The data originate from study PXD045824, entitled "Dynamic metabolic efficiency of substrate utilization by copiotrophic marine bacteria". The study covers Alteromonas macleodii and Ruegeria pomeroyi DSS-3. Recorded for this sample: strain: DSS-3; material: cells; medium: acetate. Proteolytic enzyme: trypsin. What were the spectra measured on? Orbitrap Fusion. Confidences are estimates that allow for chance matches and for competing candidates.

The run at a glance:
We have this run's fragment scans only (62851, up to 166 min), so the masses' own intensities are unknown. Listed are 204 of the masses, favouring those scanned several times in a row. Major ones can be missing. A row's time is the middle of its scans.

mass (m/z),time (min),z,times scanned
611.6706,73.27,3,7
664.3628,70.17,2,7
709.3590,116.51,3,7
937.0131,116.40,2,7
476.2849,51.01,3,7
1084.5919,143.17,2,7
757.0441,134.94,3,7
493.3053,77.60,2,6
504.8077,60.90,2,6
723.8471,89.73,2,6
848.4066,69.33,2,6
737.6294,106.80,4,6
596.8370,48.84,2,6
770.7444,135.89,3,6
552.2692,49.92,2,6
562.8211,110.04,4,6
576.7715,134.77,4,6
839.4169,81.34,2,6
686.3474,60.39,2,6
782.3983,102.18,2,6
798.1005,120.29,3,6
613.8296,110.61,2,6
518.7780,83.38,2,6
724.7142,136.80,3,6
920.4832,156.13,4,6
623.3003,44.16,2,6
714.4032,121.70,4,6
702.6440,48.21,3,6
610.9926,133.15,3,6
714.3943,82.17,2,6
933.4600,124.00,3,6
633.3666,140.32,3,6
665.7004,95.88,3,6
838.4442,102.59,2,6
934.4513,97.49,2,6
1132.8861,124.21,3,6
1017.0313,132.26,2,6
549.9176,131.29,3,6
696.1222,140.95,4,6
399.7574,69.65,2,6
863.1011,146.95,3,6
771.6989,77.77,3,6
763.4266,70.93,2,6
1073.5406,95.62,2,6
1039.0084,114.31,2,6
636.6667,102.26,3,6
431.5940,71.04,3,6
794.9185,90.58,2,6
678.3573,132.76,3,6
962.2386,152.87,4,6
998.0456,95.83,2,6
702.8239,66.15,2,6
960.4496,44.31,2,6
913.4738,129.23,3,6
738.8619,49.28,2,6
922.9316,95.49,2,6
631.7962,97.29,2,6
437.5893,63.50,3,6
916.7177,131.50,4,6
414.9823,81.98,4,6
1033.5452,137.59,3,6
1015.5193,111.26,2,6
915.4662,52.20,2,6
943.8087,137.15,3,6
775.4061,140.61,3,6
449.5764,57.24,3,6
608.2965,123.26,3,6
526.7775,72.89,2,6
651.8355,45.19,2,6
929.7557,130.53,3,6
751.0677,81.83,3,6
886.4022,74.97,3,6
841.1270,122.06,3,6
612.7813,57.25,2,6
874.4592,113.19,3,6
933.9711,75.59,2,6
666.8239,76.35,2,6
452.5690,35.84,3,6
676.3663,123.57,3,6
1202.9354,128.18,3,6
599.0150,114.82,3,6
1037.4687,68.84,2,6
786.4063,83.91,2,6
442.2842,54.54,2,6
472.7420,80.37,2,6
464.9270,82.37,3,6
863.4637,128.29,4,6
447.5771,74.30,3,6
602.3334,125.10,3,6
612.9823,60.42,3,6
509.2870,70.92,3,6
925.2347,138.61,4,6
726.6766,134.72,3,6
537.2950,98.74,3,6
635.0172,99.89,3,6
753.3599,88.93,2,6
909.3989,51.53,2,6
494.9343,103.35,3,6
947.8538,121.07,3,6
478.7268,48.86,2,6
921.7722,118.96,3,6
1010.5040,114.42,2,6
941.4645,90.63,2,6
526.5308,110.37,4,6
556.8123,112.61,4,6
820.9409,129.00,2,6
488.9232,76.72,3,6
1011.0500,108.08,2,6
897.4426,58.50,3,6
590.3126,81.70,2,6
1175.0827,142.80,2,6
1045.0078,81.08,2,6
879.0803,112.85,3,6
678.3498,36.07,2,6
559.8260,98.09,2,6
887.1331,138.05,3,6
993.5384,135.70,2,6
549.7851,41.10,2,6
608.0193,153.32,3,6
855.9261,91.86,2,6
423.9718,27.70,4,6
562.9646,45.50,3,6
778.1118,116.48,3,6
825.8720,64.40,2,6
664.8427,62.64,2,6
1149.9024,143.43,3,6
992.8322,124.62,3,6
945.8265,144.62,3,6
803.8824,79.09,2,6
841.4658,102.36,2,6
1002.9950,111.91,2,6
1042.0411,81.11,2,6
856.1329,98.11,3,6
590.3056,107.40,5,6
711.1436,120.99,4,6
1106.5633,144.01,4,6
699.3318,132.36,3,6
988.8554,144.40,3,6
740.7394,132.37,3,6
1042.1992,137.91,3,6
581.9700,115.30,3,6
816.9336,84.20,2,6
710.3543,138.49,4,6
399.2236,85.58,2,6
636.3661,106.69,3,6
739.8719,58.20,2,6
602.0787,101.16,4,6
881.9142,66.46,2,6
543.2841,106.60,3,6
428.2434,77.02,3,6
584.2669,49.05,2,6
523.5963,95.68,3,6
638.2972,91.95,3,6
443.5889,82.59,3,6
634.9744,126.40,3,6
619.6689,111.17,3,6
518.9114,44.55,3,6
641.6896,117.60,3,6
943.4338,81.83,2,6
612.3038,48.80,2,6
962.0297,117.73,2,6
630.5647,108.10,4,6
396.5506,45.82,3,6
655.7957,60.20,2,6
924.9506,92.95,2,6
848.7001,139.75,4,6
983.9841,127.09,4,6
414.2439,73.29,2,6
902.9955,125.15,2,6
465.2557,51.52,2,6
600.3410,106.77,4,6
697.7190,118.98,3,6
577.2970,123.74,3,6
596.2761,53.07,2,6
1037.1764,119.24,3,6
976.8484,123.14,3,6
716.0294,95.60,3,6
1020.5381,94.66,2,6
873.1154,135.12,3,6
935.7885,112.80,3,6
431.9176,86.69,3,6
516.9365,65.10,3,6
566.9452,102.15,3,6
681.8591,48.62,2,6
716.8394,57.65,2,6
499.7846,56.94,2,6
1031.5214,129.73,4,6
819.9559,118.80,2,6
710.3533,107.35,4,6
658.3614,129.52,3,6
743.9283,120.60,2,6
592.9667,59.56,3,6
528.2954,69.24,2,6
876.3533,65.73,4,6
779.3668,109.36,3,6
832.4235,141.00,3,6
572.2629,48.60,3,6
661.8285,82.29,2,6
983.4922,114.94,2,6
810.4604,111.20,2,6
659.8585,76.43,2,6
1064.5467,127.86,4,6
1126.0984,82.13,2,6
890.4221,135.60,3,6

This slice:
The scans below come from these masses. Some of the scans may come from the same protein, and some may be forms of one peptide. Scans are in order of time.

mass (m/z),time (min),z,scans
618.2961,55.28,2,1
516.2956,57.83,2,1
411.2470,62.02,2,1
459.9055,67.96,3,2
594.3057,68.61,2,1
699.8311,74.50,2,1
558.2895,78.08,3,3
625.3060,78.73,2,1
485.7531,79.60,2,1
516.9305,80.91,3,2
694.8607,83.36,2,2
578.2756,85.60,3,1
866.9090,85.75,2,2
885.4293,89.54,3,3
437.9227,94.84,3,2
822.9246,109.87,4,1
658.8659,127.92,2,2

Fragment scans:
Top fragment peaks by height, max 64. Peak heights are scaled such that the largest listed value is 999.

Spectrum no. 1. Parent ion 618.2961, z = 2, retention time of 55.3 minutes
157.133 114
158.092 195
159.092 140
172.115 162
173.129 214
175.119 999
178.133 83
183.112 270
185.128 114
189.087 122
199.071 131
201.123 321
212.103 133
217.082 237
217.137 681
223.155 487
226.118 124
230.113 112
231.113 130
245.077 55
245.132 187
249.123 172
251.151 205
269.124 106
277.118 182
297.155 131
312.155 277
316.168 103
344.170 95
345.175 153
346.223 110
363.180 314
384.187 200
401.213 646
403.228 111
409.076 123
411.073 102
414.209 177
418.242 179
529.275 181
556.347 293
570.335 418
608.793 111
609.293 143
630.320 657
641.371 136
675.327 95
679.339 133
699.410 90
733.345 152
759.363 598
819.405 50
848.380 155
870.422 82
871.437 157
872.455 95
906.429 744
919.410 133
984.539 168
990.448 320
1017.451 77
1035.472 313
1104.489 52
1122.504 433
What each peak is: y1 175.119 | y7 906.429 | y5 630.320 | y3 401.213 | y6 759.363 | y9 1122.504 | b2 201.123 | y8 1035.472 | b3-18 312.155 | b2-18 183.112 | int SE 217.082 | a2 173.129 | y3-17 384.187 | y1-17 158.092 | int EF 277.118 | y4 529.275 | int EF-28 249.123 | precursor-18^2+ 609.293 | int TQ-18 212.103 | int SE-18 199.071 | int QP 226.118 | int SE-28 189.087 | int TQ 230.113 | y9-18 1104.489
Best hit: LSEFETQPER (prob. 0.99)
Protein: GTP pyrophosphokinase rsh (SPO3203, Q5LNK1)

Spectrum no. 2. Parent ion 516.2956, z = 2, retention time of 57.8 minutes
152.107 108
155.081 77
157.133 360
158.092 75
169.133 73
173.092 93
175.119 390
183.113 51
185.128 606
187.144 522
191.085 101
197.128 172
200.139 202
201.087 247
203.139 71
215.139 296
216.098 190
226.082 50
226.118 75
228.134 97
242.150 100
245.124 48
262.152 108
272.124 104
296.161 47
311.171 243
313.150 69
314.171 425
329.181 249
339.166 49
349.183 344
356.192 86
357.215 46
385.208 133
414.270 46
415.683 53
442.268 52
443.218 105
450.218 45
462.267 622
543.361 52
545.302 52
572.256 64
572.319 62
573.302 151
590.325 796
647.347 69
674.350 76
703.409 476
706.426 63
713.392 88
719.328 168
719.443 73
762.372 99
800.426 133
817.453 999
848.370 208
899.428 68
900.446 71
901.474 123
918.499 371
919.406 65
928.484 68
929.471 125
What each peak is: y7 817.453 | y5 590.325 | y4 462.267 | a2 187.144 | y6 703.409 | y1 175.119 | y8 918.499 | y3 349.183 | b2 215.139 | b3 329.181 | b3-18 311.171 | int NL-28 200.139 | int TN 216.098 | b2-18 197.128 | y5-17 573.302 | y7-17 800.426 | y8-17 901.474 | y2 262.152 | int LQ 242.150 | int NL 228.134 | int NLQ 356.192 | y1-17 158.092 | y5-18 572.319 | b4 442.268 | y2-17 245.124 | a4 414.270
Best hit: LTNLQLSSR (prob. 0.99)
Protein: GTP pyrophosphokinase rsh (SPO3203, Q5LNK1)

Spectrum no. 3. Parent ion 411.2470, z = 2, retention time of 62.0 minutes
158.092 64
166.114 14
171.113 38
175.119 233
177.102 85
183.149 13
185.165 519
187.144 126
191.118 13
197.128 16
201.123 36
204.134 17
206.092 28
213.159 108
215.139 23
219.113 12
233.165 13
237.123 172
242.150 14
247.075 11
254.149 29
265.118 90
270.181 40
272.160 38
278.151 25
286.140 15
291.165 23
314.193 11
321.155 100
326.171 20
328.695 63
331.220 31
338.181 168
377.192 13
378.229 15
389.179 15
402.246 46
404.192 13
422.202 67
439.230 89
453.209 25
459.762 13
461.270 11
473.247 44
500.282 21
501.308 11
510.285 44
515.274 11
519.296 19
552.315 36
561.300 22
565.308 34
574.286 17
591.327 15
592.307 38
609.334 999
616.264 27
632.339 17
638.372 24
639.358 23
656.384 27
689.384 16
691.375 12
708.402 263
What each peak is: y5 609.334 | a2 185.165 | y6 708.402 | y1 175.119 | int TY-28 237.123 | y2 338.181 | int IT-28 187.144 | b2 213.159 | y2-17 321.155 | int TY 265.118 | y3 439.230 | y3-17 422.202 | y1-17 158.092 | precursor-18^2+ 402.246 | b3 270.181 | y5-17 592.307 | int GIT 272.160 | int GI 171.113 | y4 552.315 | int GIT-18 254.149 | int IT 215.139 | int IT-18 197.128 | y5-18 591.327 | y6-17 691.375
Best hit: IVGITYR (prob. 0.99)
Protein: GTP pyrophosphokinase rsh (SPO3203, Q5LNK1)

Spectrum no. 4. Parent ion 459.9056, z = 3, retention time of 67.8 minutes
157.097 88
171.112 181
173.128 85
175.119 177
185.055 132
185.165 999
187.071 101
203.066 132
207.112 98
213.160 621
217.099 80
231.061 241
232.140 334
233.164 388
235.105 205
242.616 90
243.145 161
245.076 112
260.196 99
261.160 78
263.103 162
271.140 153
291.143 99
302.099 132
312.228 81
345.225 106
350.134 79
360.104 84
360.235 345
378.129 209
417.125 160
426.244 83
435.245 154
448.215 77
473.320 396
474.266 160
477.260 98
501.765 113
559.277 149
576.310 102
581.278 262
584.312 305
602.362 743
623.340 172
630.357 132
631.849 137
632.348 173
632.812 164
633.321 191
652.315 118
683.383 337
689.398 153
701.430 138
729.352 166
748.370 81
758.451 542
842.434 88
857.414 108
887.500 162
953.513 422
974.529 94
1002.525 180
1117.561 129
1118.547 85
What each peak is: y5 602.362 | y7 758.451 | y4 473.320 | a2 233.164 | y3 360.235 | int FDD 378.129 | y9 1002.525 | y11^2+ 632.812 | y8 887.500 | int DDEG 417.125 | y8-18^2+ 435.245 | y10^2+ 559.277 | y6 701.430 | int DEG 302.099 | y9^2+ 501.765 | int DDE 360.104 | b2 261.160
Best hit: IFDDEGVEIGRK (prob. 0.99)
Protein: Cytochrome c1 (petC, Q5LX54)

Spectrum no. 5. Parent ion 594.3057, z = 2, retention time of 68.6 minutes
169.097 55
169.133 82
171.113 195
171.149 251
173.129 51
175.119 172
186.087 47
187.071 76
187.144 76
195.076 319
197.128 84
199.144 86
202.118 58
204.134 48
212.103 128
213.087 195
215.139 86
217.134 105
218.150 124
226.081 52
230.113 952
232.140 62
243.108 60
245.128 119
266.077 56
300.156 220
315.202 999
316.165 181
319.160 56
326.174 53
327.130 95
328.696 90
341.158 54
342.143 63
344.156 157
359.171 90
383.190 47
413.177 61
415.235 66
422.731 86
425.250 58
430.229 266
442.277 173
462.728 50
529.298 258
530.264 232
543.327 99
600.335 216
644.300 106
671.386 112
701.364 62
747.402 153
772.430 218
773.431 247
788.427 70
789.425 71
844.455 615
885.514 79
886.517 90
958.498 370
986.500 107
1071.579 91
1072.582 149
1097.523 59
What each peak is: y3 315.202 | b2 230.113 | y8 844.455 | y9 958.498 | y4 430.229 | y5 529.298 | int PFAVD 530.264 | y6 600.335 | b2-17 213.087 | a3 316.165 | b3 344.156 | y7 747.402 | b2-18 212.103 | y2 218.150 | int PF 245.128 | int PF-28 217.134 | b3-17 327.130 | int NPF 359.171 | y8^2+ 422.731 | int PFAV 415.235 | int QN 243.108 | a2 202.118 | int PA 169.097 | int AVDP 383.190
Best hit: TQNPFAVDPAK (prob. 0.99)
Protein: GTP pyrophosphokinase rsh (SPO3203, Q5LNK1)
Likely co-fragmented peptide: IGELTQTPGLR (2+, m/z 592.84): b2 171.113 | y1 175.119 | b3 300.156 | y4 442.277 | y5 543.327 | y6 671.386 | y7 772.430 | y8 885.514 | y10 1071.579

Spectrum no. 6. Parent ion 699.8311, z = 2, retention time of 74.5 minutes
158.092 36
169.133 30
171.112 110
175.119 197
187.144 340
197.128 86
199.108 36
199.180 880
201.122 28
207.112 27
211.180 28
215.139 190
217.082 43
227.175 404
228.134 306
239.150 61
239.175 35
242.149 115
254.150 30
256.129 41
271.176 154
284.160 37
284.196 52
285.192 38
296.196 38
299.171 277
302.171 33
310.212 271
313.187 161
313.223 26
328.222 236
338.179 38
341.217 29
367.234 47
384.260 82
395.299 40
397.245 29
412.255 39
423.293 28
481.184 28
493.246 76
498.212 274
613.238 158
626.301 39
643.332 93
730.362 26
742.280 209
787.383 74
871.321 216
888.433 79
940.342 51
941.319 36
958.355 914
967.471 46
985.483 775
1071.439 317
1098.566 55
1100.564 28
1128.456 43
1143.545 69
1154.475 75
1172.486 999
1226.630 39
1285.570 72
What each peak is: y9 1172.486 | y7 958.355 | a2 199.180 | b2 227.175 | int IT-28 187.144 | y8 1071.439 | y3 498.212 | b3-18 310.212 | b3 328.222 | y6 871.321 | y5 742.280 | y1 175.119 | int IT 215.139 | y4 613.238 | int IT-18 197.128 | y9-18 1154.475 | y10 1285.570 | y7-18 940.342 | int SE 217.082 | y2 338.179 | int TLS-18 284.160 | y1-17 158.092 | int TLS 302.171 | b4-18 423.293 | y3-17 481.184 | int LS 201.122
Best hit: IITLSEEDC(cam)YR (prob. 0.99)
Protein: GTP pyrophosphokinase rsh (SPO3203, Q5LNK1)
Likely co-fragmented peptide: AVGALPTGSPGWQR (2+, m/z 698.87): b2 171.112 | b3 228.134 | b4 299.171 | b5 412.255 | y5 643.332 | y6 730.362 | y7 787.383 | y8 888.433 | y9 985.483 | y10 1098.566 | y12 1226.630

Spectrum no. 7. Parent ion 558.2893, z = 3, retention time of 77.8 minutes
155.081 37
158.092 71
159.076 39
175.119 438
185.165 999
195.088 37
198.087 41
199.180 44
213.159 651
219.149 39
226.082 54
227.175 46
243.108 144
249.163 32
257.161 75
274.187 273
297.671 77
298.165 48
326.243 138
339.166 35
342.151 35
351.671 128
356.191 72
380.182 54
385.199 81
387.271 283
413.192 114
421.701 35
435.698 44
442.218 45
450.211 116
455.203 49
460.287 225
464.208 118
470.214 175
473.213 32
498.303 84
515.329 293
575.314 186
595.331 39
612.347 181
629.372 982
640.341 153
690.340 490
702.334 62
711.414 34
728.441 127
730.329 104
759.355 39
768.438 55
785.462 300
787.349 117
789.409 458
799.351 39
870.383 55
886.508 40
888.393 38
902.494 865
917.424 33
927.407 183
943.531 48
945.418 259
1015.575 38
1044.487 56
What each peak is: int LV-28 185.165 | y5 629.372 | int LV 213.159 | y1 175.119 | y7 785.462 | y4 515.329 | y3 387.271 | y2 274.187 | b10 945.418 | b10-18 927.407 | y5-17 612.347 | b5 470.214 | int NQ 243.108 | y6 728.441 | b10-18^2+ 464.208 | b8 787.349 | b4 413.192 | b7 730.329 | y4-17 498.303 | a4 385.199 | y2-17 257.161 | int NQL 356.191 | y1-17 158.092 | a7 702.334 | b11 1044.487 | y7-17 768.438 | b9-18 870.383 | int HGPY 455.203 | y9 943.531 | a5 442.218 | b9-18^2+ 435.698 | y8 886.508 | int GT 159.076 | a8 759.355 | b9 888.393 | int HG 195.088 | int GP 155.081 | y6-17 711.414 | a10 917.424 | b10^2+ 473.213
Best hit: AGFHGPYGTGVNQLVR (prob. 0.99)
Protein: Cytochrome c1 (petC, Q5LX54)

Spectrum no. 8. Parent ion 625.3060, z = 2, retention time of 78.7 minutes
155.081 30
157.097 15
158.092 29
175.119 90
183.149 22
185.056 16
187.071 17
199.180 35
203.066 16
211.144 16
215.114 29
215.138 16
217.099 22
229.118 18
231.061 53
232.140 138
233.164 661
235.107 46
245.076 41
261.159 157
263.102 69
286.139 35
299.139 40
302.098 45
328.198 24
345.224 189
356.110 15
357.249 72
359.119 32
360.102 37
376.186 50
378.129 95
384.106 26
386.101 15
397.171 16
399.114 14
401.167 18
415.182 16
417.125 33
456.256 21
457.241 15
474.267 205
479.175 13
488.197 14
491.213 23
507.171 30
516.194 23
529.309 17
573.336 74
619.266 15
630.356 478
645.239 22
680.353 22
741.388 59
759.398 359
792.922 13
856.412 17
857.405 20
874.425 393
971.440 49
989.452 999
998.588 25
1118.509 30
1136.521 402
Compared with scan 4, the neutral mass is about 128.10 Da lighter. Recurring here: that scan's b2. Moved by the same mass: that scan's y3 to 232.140 (y2 here), y4 to 345.224 (y3 here), y5 to 474.267 (y4 here), y6 to 573.336 (y5 here), y7 to 630.356 (y6 here).
What each peak is: y9 989.452 | a2 233.164 | y6 630.356 | y10 1136.521 | y8 874.425 | y7 759.398 | y4 474.267 | y3 345.224 | b2 261.159 | y2 232.140 | int FDD 378.129 | y1 175.119 | y5 573.336 | int FD 263.102 | y7-18 741.388 | int DD 231.061 | b3 376.186 | y9-18 971.440 | int FD-28 235.107 | int DEG 302.098 | int DE 245.076 | int DDE 360.102 | int EGV 286.139 | int DDEG 417.125 | int FDDE 507.171 | y10-18 1118.509 | y1-17 158.092 | y2-17 215.114 | y3-17 328.198 | b4 491.213 | y4-18 456.256 | y8-17 857.405 | int DEGV 401.167 | int VE 229.118 | y8-18 856.412 | int EG 187.071 | int EGVE 415.182 | int DD-28 203.066 | y4-17 457.241 | int GV 157.097
Best hit: IFDDEGVEIGR (prob. 0.99)
Protein: Cytochrome c1 (petC, Q5LX54)

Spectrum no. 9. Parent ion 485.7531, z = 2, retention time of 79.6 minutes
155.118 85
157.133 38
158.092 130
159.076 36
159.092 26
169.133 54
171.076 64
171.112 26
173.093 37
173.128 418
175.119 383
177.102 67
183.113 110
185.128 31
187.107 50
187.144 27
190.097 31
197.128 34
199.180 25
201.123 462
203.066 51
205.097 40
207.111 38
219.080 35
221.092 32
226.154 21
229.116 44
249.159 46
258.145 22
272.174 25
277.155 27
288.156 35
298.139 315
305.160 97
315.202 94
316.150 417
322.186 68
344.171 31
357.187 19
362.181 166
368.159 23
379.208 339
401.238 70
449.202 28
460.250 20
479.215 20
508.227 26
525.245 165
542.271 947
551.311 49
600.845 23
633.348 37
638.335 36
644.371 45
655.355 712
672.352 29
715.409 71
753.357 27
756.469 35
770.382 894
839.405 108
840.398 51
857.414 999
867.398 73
What each peak is: y7 857.414 | y4 542.271 | y6 770.382 | y5 655.355 | b2 201.123 | a2 173.128 | b3 316.150 | y1 175.119 | y3 379.208 | b3-18 298.139 | y3-17 362.181 | y4-17 525.245 | y1-17 158.092 | b2-18 183.113 | y7-18 839.405 | y2-17 305.160 | y2 322.186 | int GF-28 177.102 | int SD 203.066 | int IY-28 249.159 | int DI 229.116 | int GF 205.097 | y5-17 638.335 | a3 288.156 | int YG 221.092 | int DIYG 449.202 | y6-17 753.357 | int IY 277.155 | int YGF 368.159 | int SDIY 479.215
Best hit: LSDIYGFR (prob. 0.99)
Protein: GTP pyrophosphokinase rsh (SPO3203, Q5LNK1)

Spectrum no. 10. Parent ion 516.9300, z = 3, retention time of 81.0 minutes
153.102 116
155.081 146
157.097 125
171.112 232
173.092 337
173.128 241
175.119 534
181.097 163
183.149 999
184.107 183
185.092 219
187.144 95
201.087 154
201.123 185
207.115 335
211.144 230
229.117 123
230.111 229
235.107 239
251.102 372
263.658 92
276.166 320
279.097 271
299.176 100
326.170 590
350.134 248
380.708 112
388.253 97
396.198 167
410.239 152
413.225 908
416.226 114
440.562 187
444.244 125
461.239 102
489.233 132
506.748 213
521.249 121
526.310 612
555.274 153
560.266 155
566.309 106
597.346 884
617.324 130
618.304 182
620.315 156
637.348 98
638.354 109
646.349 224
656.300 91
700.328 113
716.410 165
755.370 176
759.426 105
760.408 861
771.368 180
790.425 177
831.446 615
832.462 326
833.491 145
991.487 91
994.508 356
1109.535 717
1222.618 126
What each peak is: int PI-28 183.149 | y3 413.225 | y5 597.346 | y6 760.408 | y9 1109.535 | y7 831.446 | y4 526.310 | int PID 326.170 | y1 175.119 | int DY-28 251.102 | y8 994.508 | int AT 173.092 | y3^2+ 207.115 | y2 276.166 | int DY 279.097 | int DYA 350.134 | int YA 235.107 | int PI 211.144 | b3 230.111 | y11^3+ 440.562 | int ID-28 201.123 | b8-18 771.368 | y3-17 396.198 | b6 555.274 | int AT-18 155.081 | int PIDY 489.233 | y10 1222.618 | int ID 229.117 | y7^2+ 416.226 | b7-18 700.328 | y6^2+ 380.708 | y5^2+ 299.176 | y4^2+ 263.658
Best hit: GATPIDYAYAIHTR (prob. 0.99)
Protein: GTP pyrophosphokinase rsh (SPO3203, Q5LNK1)

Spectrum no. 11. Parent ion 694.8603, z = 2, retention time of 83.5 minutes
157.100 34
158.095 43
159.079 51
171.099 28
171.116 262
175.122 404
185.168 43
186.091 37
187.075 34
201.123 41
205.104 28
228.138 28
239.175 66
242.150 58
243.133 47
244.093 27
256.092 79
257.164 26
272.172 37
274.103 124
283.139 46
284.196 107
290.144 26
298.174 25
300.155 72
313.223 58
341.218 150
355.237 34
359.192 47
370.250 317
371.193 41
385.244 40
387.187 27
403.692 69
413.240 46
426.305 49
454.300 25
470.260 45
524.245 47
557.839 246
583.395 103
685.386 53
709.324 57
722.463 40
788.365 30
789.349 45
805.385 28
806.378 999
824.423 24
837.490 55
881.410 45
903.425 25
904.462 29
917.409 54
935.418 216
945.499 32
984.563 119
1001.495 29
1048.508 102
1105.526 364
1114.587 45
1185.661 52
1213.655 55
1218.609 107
What each peak is: y7 806.378 | y10 1105.526 | y8 935.418 | b4 341.218 | y11 1218.609 | b3 284.196 | y9 1048.508 | int GLE 300.155 | y7^2+ 403.692 | a4 313.223 | y6 709.324 | y8-18 917.409 | a5 426.305 | int LE 243.133 | y4 524.245 | int PGQ 283.139 | int IGLE 413.240 | y7-17 789.349 | y7-18 788.365 | y2 290.144 | b5 454.300
Best hit: AVIGLEPGQSFDR (prob. 0.99)
Protein: GTP pyrophosphokinase rsh (SPO3203, Q5LNK1)
Likely co-fragmented peptide: ASDIFDRPVLVR (2+, m/z 694.39): b3 274.103 | b4 387.187 | y5 583.395 | b7 805.385 | b10 1114.587 | b11 1213.655

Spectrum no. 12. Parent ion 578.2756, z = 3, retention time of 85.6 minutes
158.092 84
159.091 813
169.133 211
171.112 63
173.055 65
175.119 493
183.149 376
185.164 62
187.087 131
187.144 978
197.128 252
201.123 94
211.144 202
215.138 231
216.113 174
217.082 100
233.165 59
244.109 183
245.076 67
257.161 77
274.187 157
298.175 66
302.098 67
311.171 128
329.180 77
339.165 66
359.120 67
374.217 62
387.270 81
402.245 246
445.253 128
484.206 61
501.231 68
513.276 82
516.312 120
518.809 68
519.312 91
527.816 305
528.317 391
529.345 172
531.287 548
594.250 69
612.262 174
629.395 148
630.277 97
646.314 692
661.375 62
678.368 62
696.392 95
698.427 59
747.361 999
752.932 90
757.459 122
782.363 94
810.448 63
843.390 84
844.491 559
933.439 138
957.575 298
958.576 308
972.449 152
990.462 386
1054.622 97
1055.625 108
What each peak is: y6 747.361 | a2 187.144 | immonium W 159.091 | y5 646.314 | y4 531.287 | y1 175.119 | y8 990.462 | b2-18 197.128 | y3 402.245 | b2 215.138 | int GW 244.109 | int GW-28 216.113 | b7-18 612.262 | y2 274.187 | y8-18 972.449 | y7 933.439 | int TD 217.082 | b7 630.277 | b9-18 782.363 | y1-17 158.092 | y4-18 513.276 | y2-17 257.161 | int DE 245.076 | int GDEG 359.120 | int GDE 302.098 | int GD 173.055 | int LG 171.112
Best hit: TLGDEGGIGWTDEQVR (prob. 0.99)
Protein: Cytochrome c1 (petC, Q5LX54)

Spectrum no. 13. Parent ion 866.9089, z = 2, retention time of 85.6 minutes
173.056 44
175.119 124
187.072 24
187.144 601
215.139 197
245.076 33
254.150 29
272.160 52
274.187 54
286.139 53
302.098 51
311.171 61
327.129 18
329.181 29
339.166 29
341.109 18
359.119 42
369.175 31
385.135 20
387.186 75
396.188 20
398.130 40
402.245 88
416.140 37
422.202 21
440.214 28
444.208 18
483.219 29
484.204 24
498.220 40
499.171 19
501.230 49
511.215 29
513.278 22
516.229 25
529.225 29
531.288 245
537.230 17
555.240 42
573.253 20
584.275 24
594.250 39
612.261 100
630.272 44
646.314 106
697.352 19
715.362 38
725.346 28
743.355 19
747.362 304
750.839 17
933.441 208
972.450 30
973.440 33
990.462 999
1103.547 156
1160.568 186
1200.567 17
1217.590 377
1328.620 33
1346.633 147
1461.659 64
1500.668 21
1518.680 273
The same neutral mass as scan 12, in a different charge state and at about the same time. The peaks in common include that scan's y1, y2, y3, y4, y5, y6, y7 and y8.
What each peak is: y8 990.462 | a2 187.144 | y11 1217.590 | y6 747.362 | y14 1518.680 | y4 531.288 | y7 933.441 | b2 215.139 | y10 1160.568 | y9 1103.547 | y12 1346.633 | y1 175.119 | y5 646.314 | b7-18 612.261 | y3 402.245 | b4 387.186 | y13 1461.659 | y2 274.187 | int LGD 286.139 | b3 272.160 | int GDE 302.098 | b7 630.272 | int GD 173.056 | b6-18 555.240 | int GDEG 359.119 | b5-18 498.220 | a8 715.362 | y8-17 973.440 | int DE 245.076 | y12-18 1328.620 | b4-18 369.175 | y8-18 972.450 | b3-18 254.150 | b8-18 725.346 | b5 516.229 | int EG 187.072 | y4-18 513.278 | y14-18 1500.668 | b6 573.253 | b8 743.355 | y14-18^2+ 750.839 | y11-17 1200.567
Best hit: TLGDEGGIGWTDEQVR (prob. 0.99)
Protein: Cytochrome c1 (petC, Q5LX54)

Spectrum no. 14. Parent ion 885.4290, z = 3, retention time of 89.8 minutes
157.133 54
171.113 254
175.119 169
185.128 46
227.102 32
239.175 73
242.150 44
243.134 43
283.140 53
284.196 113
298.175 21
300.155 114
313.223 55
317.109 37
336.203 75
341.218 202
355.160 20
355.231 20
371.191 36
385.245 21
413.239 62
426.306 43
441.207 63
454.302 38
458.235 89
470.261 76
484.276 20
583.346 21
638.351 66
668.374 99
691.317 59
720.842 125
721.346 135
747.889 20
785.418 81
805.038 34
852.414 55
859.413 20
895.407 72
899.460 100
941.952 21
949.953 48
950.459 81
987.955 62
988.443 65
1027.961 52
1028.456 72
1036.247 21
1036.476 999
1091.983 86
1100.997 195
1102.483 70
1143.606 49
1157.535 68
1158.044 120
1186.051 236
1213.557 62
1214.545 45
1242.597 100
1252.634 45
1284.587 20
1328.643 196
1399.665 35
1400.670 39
Against scan 11, this peptide measures about 1265.56 Da heavier. The peaks in common include that scan's b3, b4 and b5. Moved by the same mass, divided by the ion's charge: scan 11's y7^2+ to 1036.476 (y18^2+ here).
What each peak is: y18^2+ 1036.476 | b2 171.113 | y21^2+ 1186.051 | b4 341.218 | y19^2+ 1100.997 | y1 175.119 | y12^2+ isotope 721.346 | y12^2+ 720.842 | y20^2+ isotope 1158.044 | int GLE 300.155 | b3 284.196 | y22^2+ 1242.597 | y6 668.374 | y4 458.235 | y19-18^2+ 1091.983 | y18-17^2+ isotope 1028.456 | y15^2+ 895.407 | y20^2+ 1157.535 | y4-17 441.207 | y17^2+ 987.955 | y10 1213.557 | int IGLE 413.239 | a4 313.223 | int PGQ 283.140 | y18-17^2+ 1027.961 | a5 426.306 | int LE 243.134 | b5 454.302 | int EP 227.102 | b6 583.346 | y11 1284.587
Best hit: AVIGLEPGQSFDRAPC(cam)C(cam)QPLPGER (prob. 0.99)
Protein: GTP pyrophosphokinase rsh (SPO3203, Q5LNK1)

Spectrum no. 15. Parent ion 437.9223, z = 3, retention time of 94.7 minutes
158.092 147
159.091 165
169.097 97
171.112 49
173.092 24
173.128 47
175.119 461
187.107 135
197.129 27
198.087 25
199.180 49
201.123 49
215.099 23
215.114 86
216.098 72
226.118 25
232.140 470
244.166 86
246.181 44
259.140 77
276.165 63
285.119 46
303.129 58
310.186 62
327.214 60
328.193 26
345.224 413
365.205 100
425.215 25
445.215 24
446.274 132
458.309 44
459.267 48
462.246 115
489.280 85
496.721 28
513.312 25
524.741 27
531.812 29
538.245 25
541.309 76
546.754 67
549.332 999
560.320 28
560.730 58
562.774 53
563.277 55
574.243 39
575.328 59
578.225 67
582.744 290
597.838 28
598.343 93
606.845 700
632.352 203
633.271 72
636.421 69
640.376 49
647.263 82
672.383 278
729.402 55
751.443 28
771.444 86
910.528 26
What each peak is: y9^2+ 549.332 | y10^2+ 606.845 | y1 175.119 | y5 672.383 | immonium W 159.091 | y1-17 158.092 | a2 187.107 | y3 462.246 | y6 771.444 | y2-17 259.140 | b5 541.309 | y2 276.165 | int GIR 327.214 | y4 575.328 | b6 640.376 | int GI 171.112 | b10-18^2+ 560.320 | y10-18^2+ 597.838 | int VP 197.129 | y7-17 910.528 | a5 513.312 | y3-17 445.215 | b2 215.099
Best hit: VDGIRVPLWTR (prob. 0.99)
Protein: GTP pyrophosphokinase rsh (SPO3203, Q5LNK1)

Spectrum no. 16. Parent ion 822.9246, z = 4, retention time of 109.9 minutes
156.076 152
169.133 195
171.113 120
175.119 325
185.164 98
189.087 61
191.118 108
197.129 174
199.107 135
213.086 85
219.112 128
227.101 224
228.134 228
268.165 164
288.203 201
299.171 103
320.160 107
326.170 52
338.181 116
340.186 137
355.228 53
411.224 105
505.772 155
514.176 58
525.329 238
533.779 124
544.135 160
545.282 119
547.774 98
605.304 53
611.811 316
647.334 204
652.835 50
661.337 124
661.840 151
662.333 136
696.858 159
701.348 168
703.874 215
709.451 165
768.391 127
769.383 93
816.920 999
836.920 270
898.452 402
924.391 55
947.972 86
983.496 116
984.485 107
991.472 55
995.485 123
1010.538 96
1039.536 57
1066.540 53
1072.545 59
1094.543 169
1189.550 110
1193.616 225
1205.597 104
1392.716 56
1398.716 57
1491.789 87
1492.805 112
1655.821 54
What each peak is: y15^2+ 816.920 | y16^2+ 898.452 | y1 175.119 | y11^2+ 611.811 | y4 525.329 | int VQ 228.134 | b12 1193.616 | int PE 227.101 | y13^2+ 703.874 | y12^2+ 647.334 | b11 1094.543 | y6 709.451 | b14^2+ 696.858 | y9^2+ 505.772 | b13^2+ isotope 661.840 | int PEL 340.186 | int PE-28 199.107 | y14^2+ 768.391 | b13^2+ 661.337 | b10 995.485 | b2 171.113 | y18^2+ 983.496 | b15 isotope 1492.805 | int PELA 411.224 | y11-17 1205.597 | int VQA 299.171 | b11^2+ 547.774 | y9 1010.538 | b15 1491.789 | y17^2+ 947.972 | int PD 213.086 | b21-18^2+ 1072.545 | int PDEGD 514.176 | y29^3+ 1039.536 | b14 1392.716 | y6^2+ 355.228 | b13-17^2+ 652.835
Best hit: LGSAELTAHDVVQAVYPELAPDEGDAIPPRR as its M+2 isotope (prob. 0.99)
Protein: GTP pyrophosphokinase rsh (SPO3203, Q5LNK1)

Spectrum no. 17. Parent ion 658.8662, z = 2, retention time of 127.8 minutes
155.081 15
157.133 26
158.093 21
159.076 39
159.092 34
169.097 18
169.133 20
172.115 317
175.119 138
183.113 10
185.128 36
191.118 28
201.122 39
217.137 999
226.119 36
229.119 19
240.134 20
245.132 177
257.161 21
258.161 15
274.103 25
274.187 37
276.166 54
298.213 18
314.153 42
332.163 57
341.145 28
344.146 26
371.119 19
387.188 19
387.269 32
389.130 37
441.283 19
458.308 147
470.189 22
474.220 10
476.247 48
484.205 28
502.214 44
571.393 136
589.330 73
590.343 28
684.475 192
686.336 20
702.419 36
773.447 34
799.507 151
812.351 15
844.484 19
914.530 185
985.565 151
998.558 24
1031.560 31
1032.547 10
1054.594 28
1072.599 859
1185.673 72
What each peak is: a2 217.137 | y10 1072.599 | y6 684.475 | y8 914.530 | b2 245.132 | y9 985.565 | y7 799.507 | y4 458.308 | y1 175.119 | y5 571.393 | y11 1185.673 | b3 332.163 | b3-18 314.153 | int IS 201.122 | int SA 159.076 | int SADD 389.130 | y2 274.187 | int IA 185.128 | y3 387.269 | y10-18 1054.594 | int IA-28 157.133 | int DDL 344.146 | int SAD 274.103 | y1-17 158.093 | y2-17 257.161 | int ISAD 387.188 | y4-17 441.283 | int DL 229.119 | int LIA 298.213 | int IS-18 183.113
Best hit: MISADDLIALVR (prob. 0.99)
Protein: GTP pyrophosphokinase rsh (SPO3203, Q5LNK1)
Likely co-fragmented peptide: AFPQDEVWGPAAIIAETR (3+, m/z 657.67): y2 276.166 | y4 476.247 | y5 589.330 | y7 773.447 | y8 844.484 | y10 998.558

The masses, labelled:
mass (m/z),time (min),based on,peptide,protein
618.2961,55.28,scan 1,LSEFETQPER,GTP pyrophosphokinase rsh (Q5LNK1)
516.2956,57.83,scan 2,LTNLQLSSR,GTP pyrophosphokinase rsh (Q5LNK1)
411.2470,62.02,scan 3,IVGITYR,GTP pyrophosphokinase rsh (Q5LNK1)
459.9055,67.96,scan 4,IFDDEGVEIGRK,petC
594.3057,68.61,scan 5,TQNPFAVDPAK,GTP pyrophosphokinase rsh (Q5LNK1)
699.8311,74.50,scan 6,IITLSEEDC(cam)YR,GTP pyrophosphokinase rsh (Q5LNK1)
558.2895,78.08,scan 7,AGFHGPYGTGVNQLVR,petC
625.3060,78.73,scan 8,IFDDEGVEIGR,petC
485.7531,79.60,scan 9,LSDIYGFR,GTP pyrophosphokinase rsh (Q5LNK1)
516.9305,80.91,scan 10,GATPIDYAYAIHTR,GTP pyrophosphokinase rsh (Q5LNK1)
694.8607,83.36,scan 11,AVIGLEPGQSFDR,GTP pyrophosphokinase rsh (Q5LNK1)
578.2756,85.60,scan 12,TLGDEGGIGWTDEQVR,petC
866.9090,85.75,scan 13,TLGDEGGIGWTDEQVR,petC
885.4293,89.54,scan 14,AVIGLEPGQSFDRAPC(cam)C(cam)QPLPGER,GTP pyrophosphokinase rsh (Q5LNK1)
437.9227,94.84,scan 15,VDGIRVPLWTR,GTP pyrophosphokinase rsh (Q5LNK1)
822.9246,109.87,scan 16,LGSAELTAHDVVQAVYPELAPDEGDAIPPRR as its M+2 isotope,GTP pyrophosphokinase rsh (Q5LNK1)
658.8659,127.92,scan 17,MISADDLIALVR,GTP pyrophosphokinase rsh (Q5LNK1)

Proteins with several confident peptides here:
- Scans 1, 2, 3, 5, 6, 9, 10, 11, 14, 15, 16 and 17: 12 peptides of GTP pyrophosphokinase rsh (SPO3203, Q5LNK1). These scans cover residues 1-12, 103-111, 257-275, 347-357, 403-416, 426-436, 525-586 and 600-609 of its 710 residues.
- Scans 4, 7, 8, 12 and 13: 4 peptides of Cytochrome c1 (petC, Q5LX54). These scans cover residues 73-88, 133-148 and 193-204 of its 287 residues.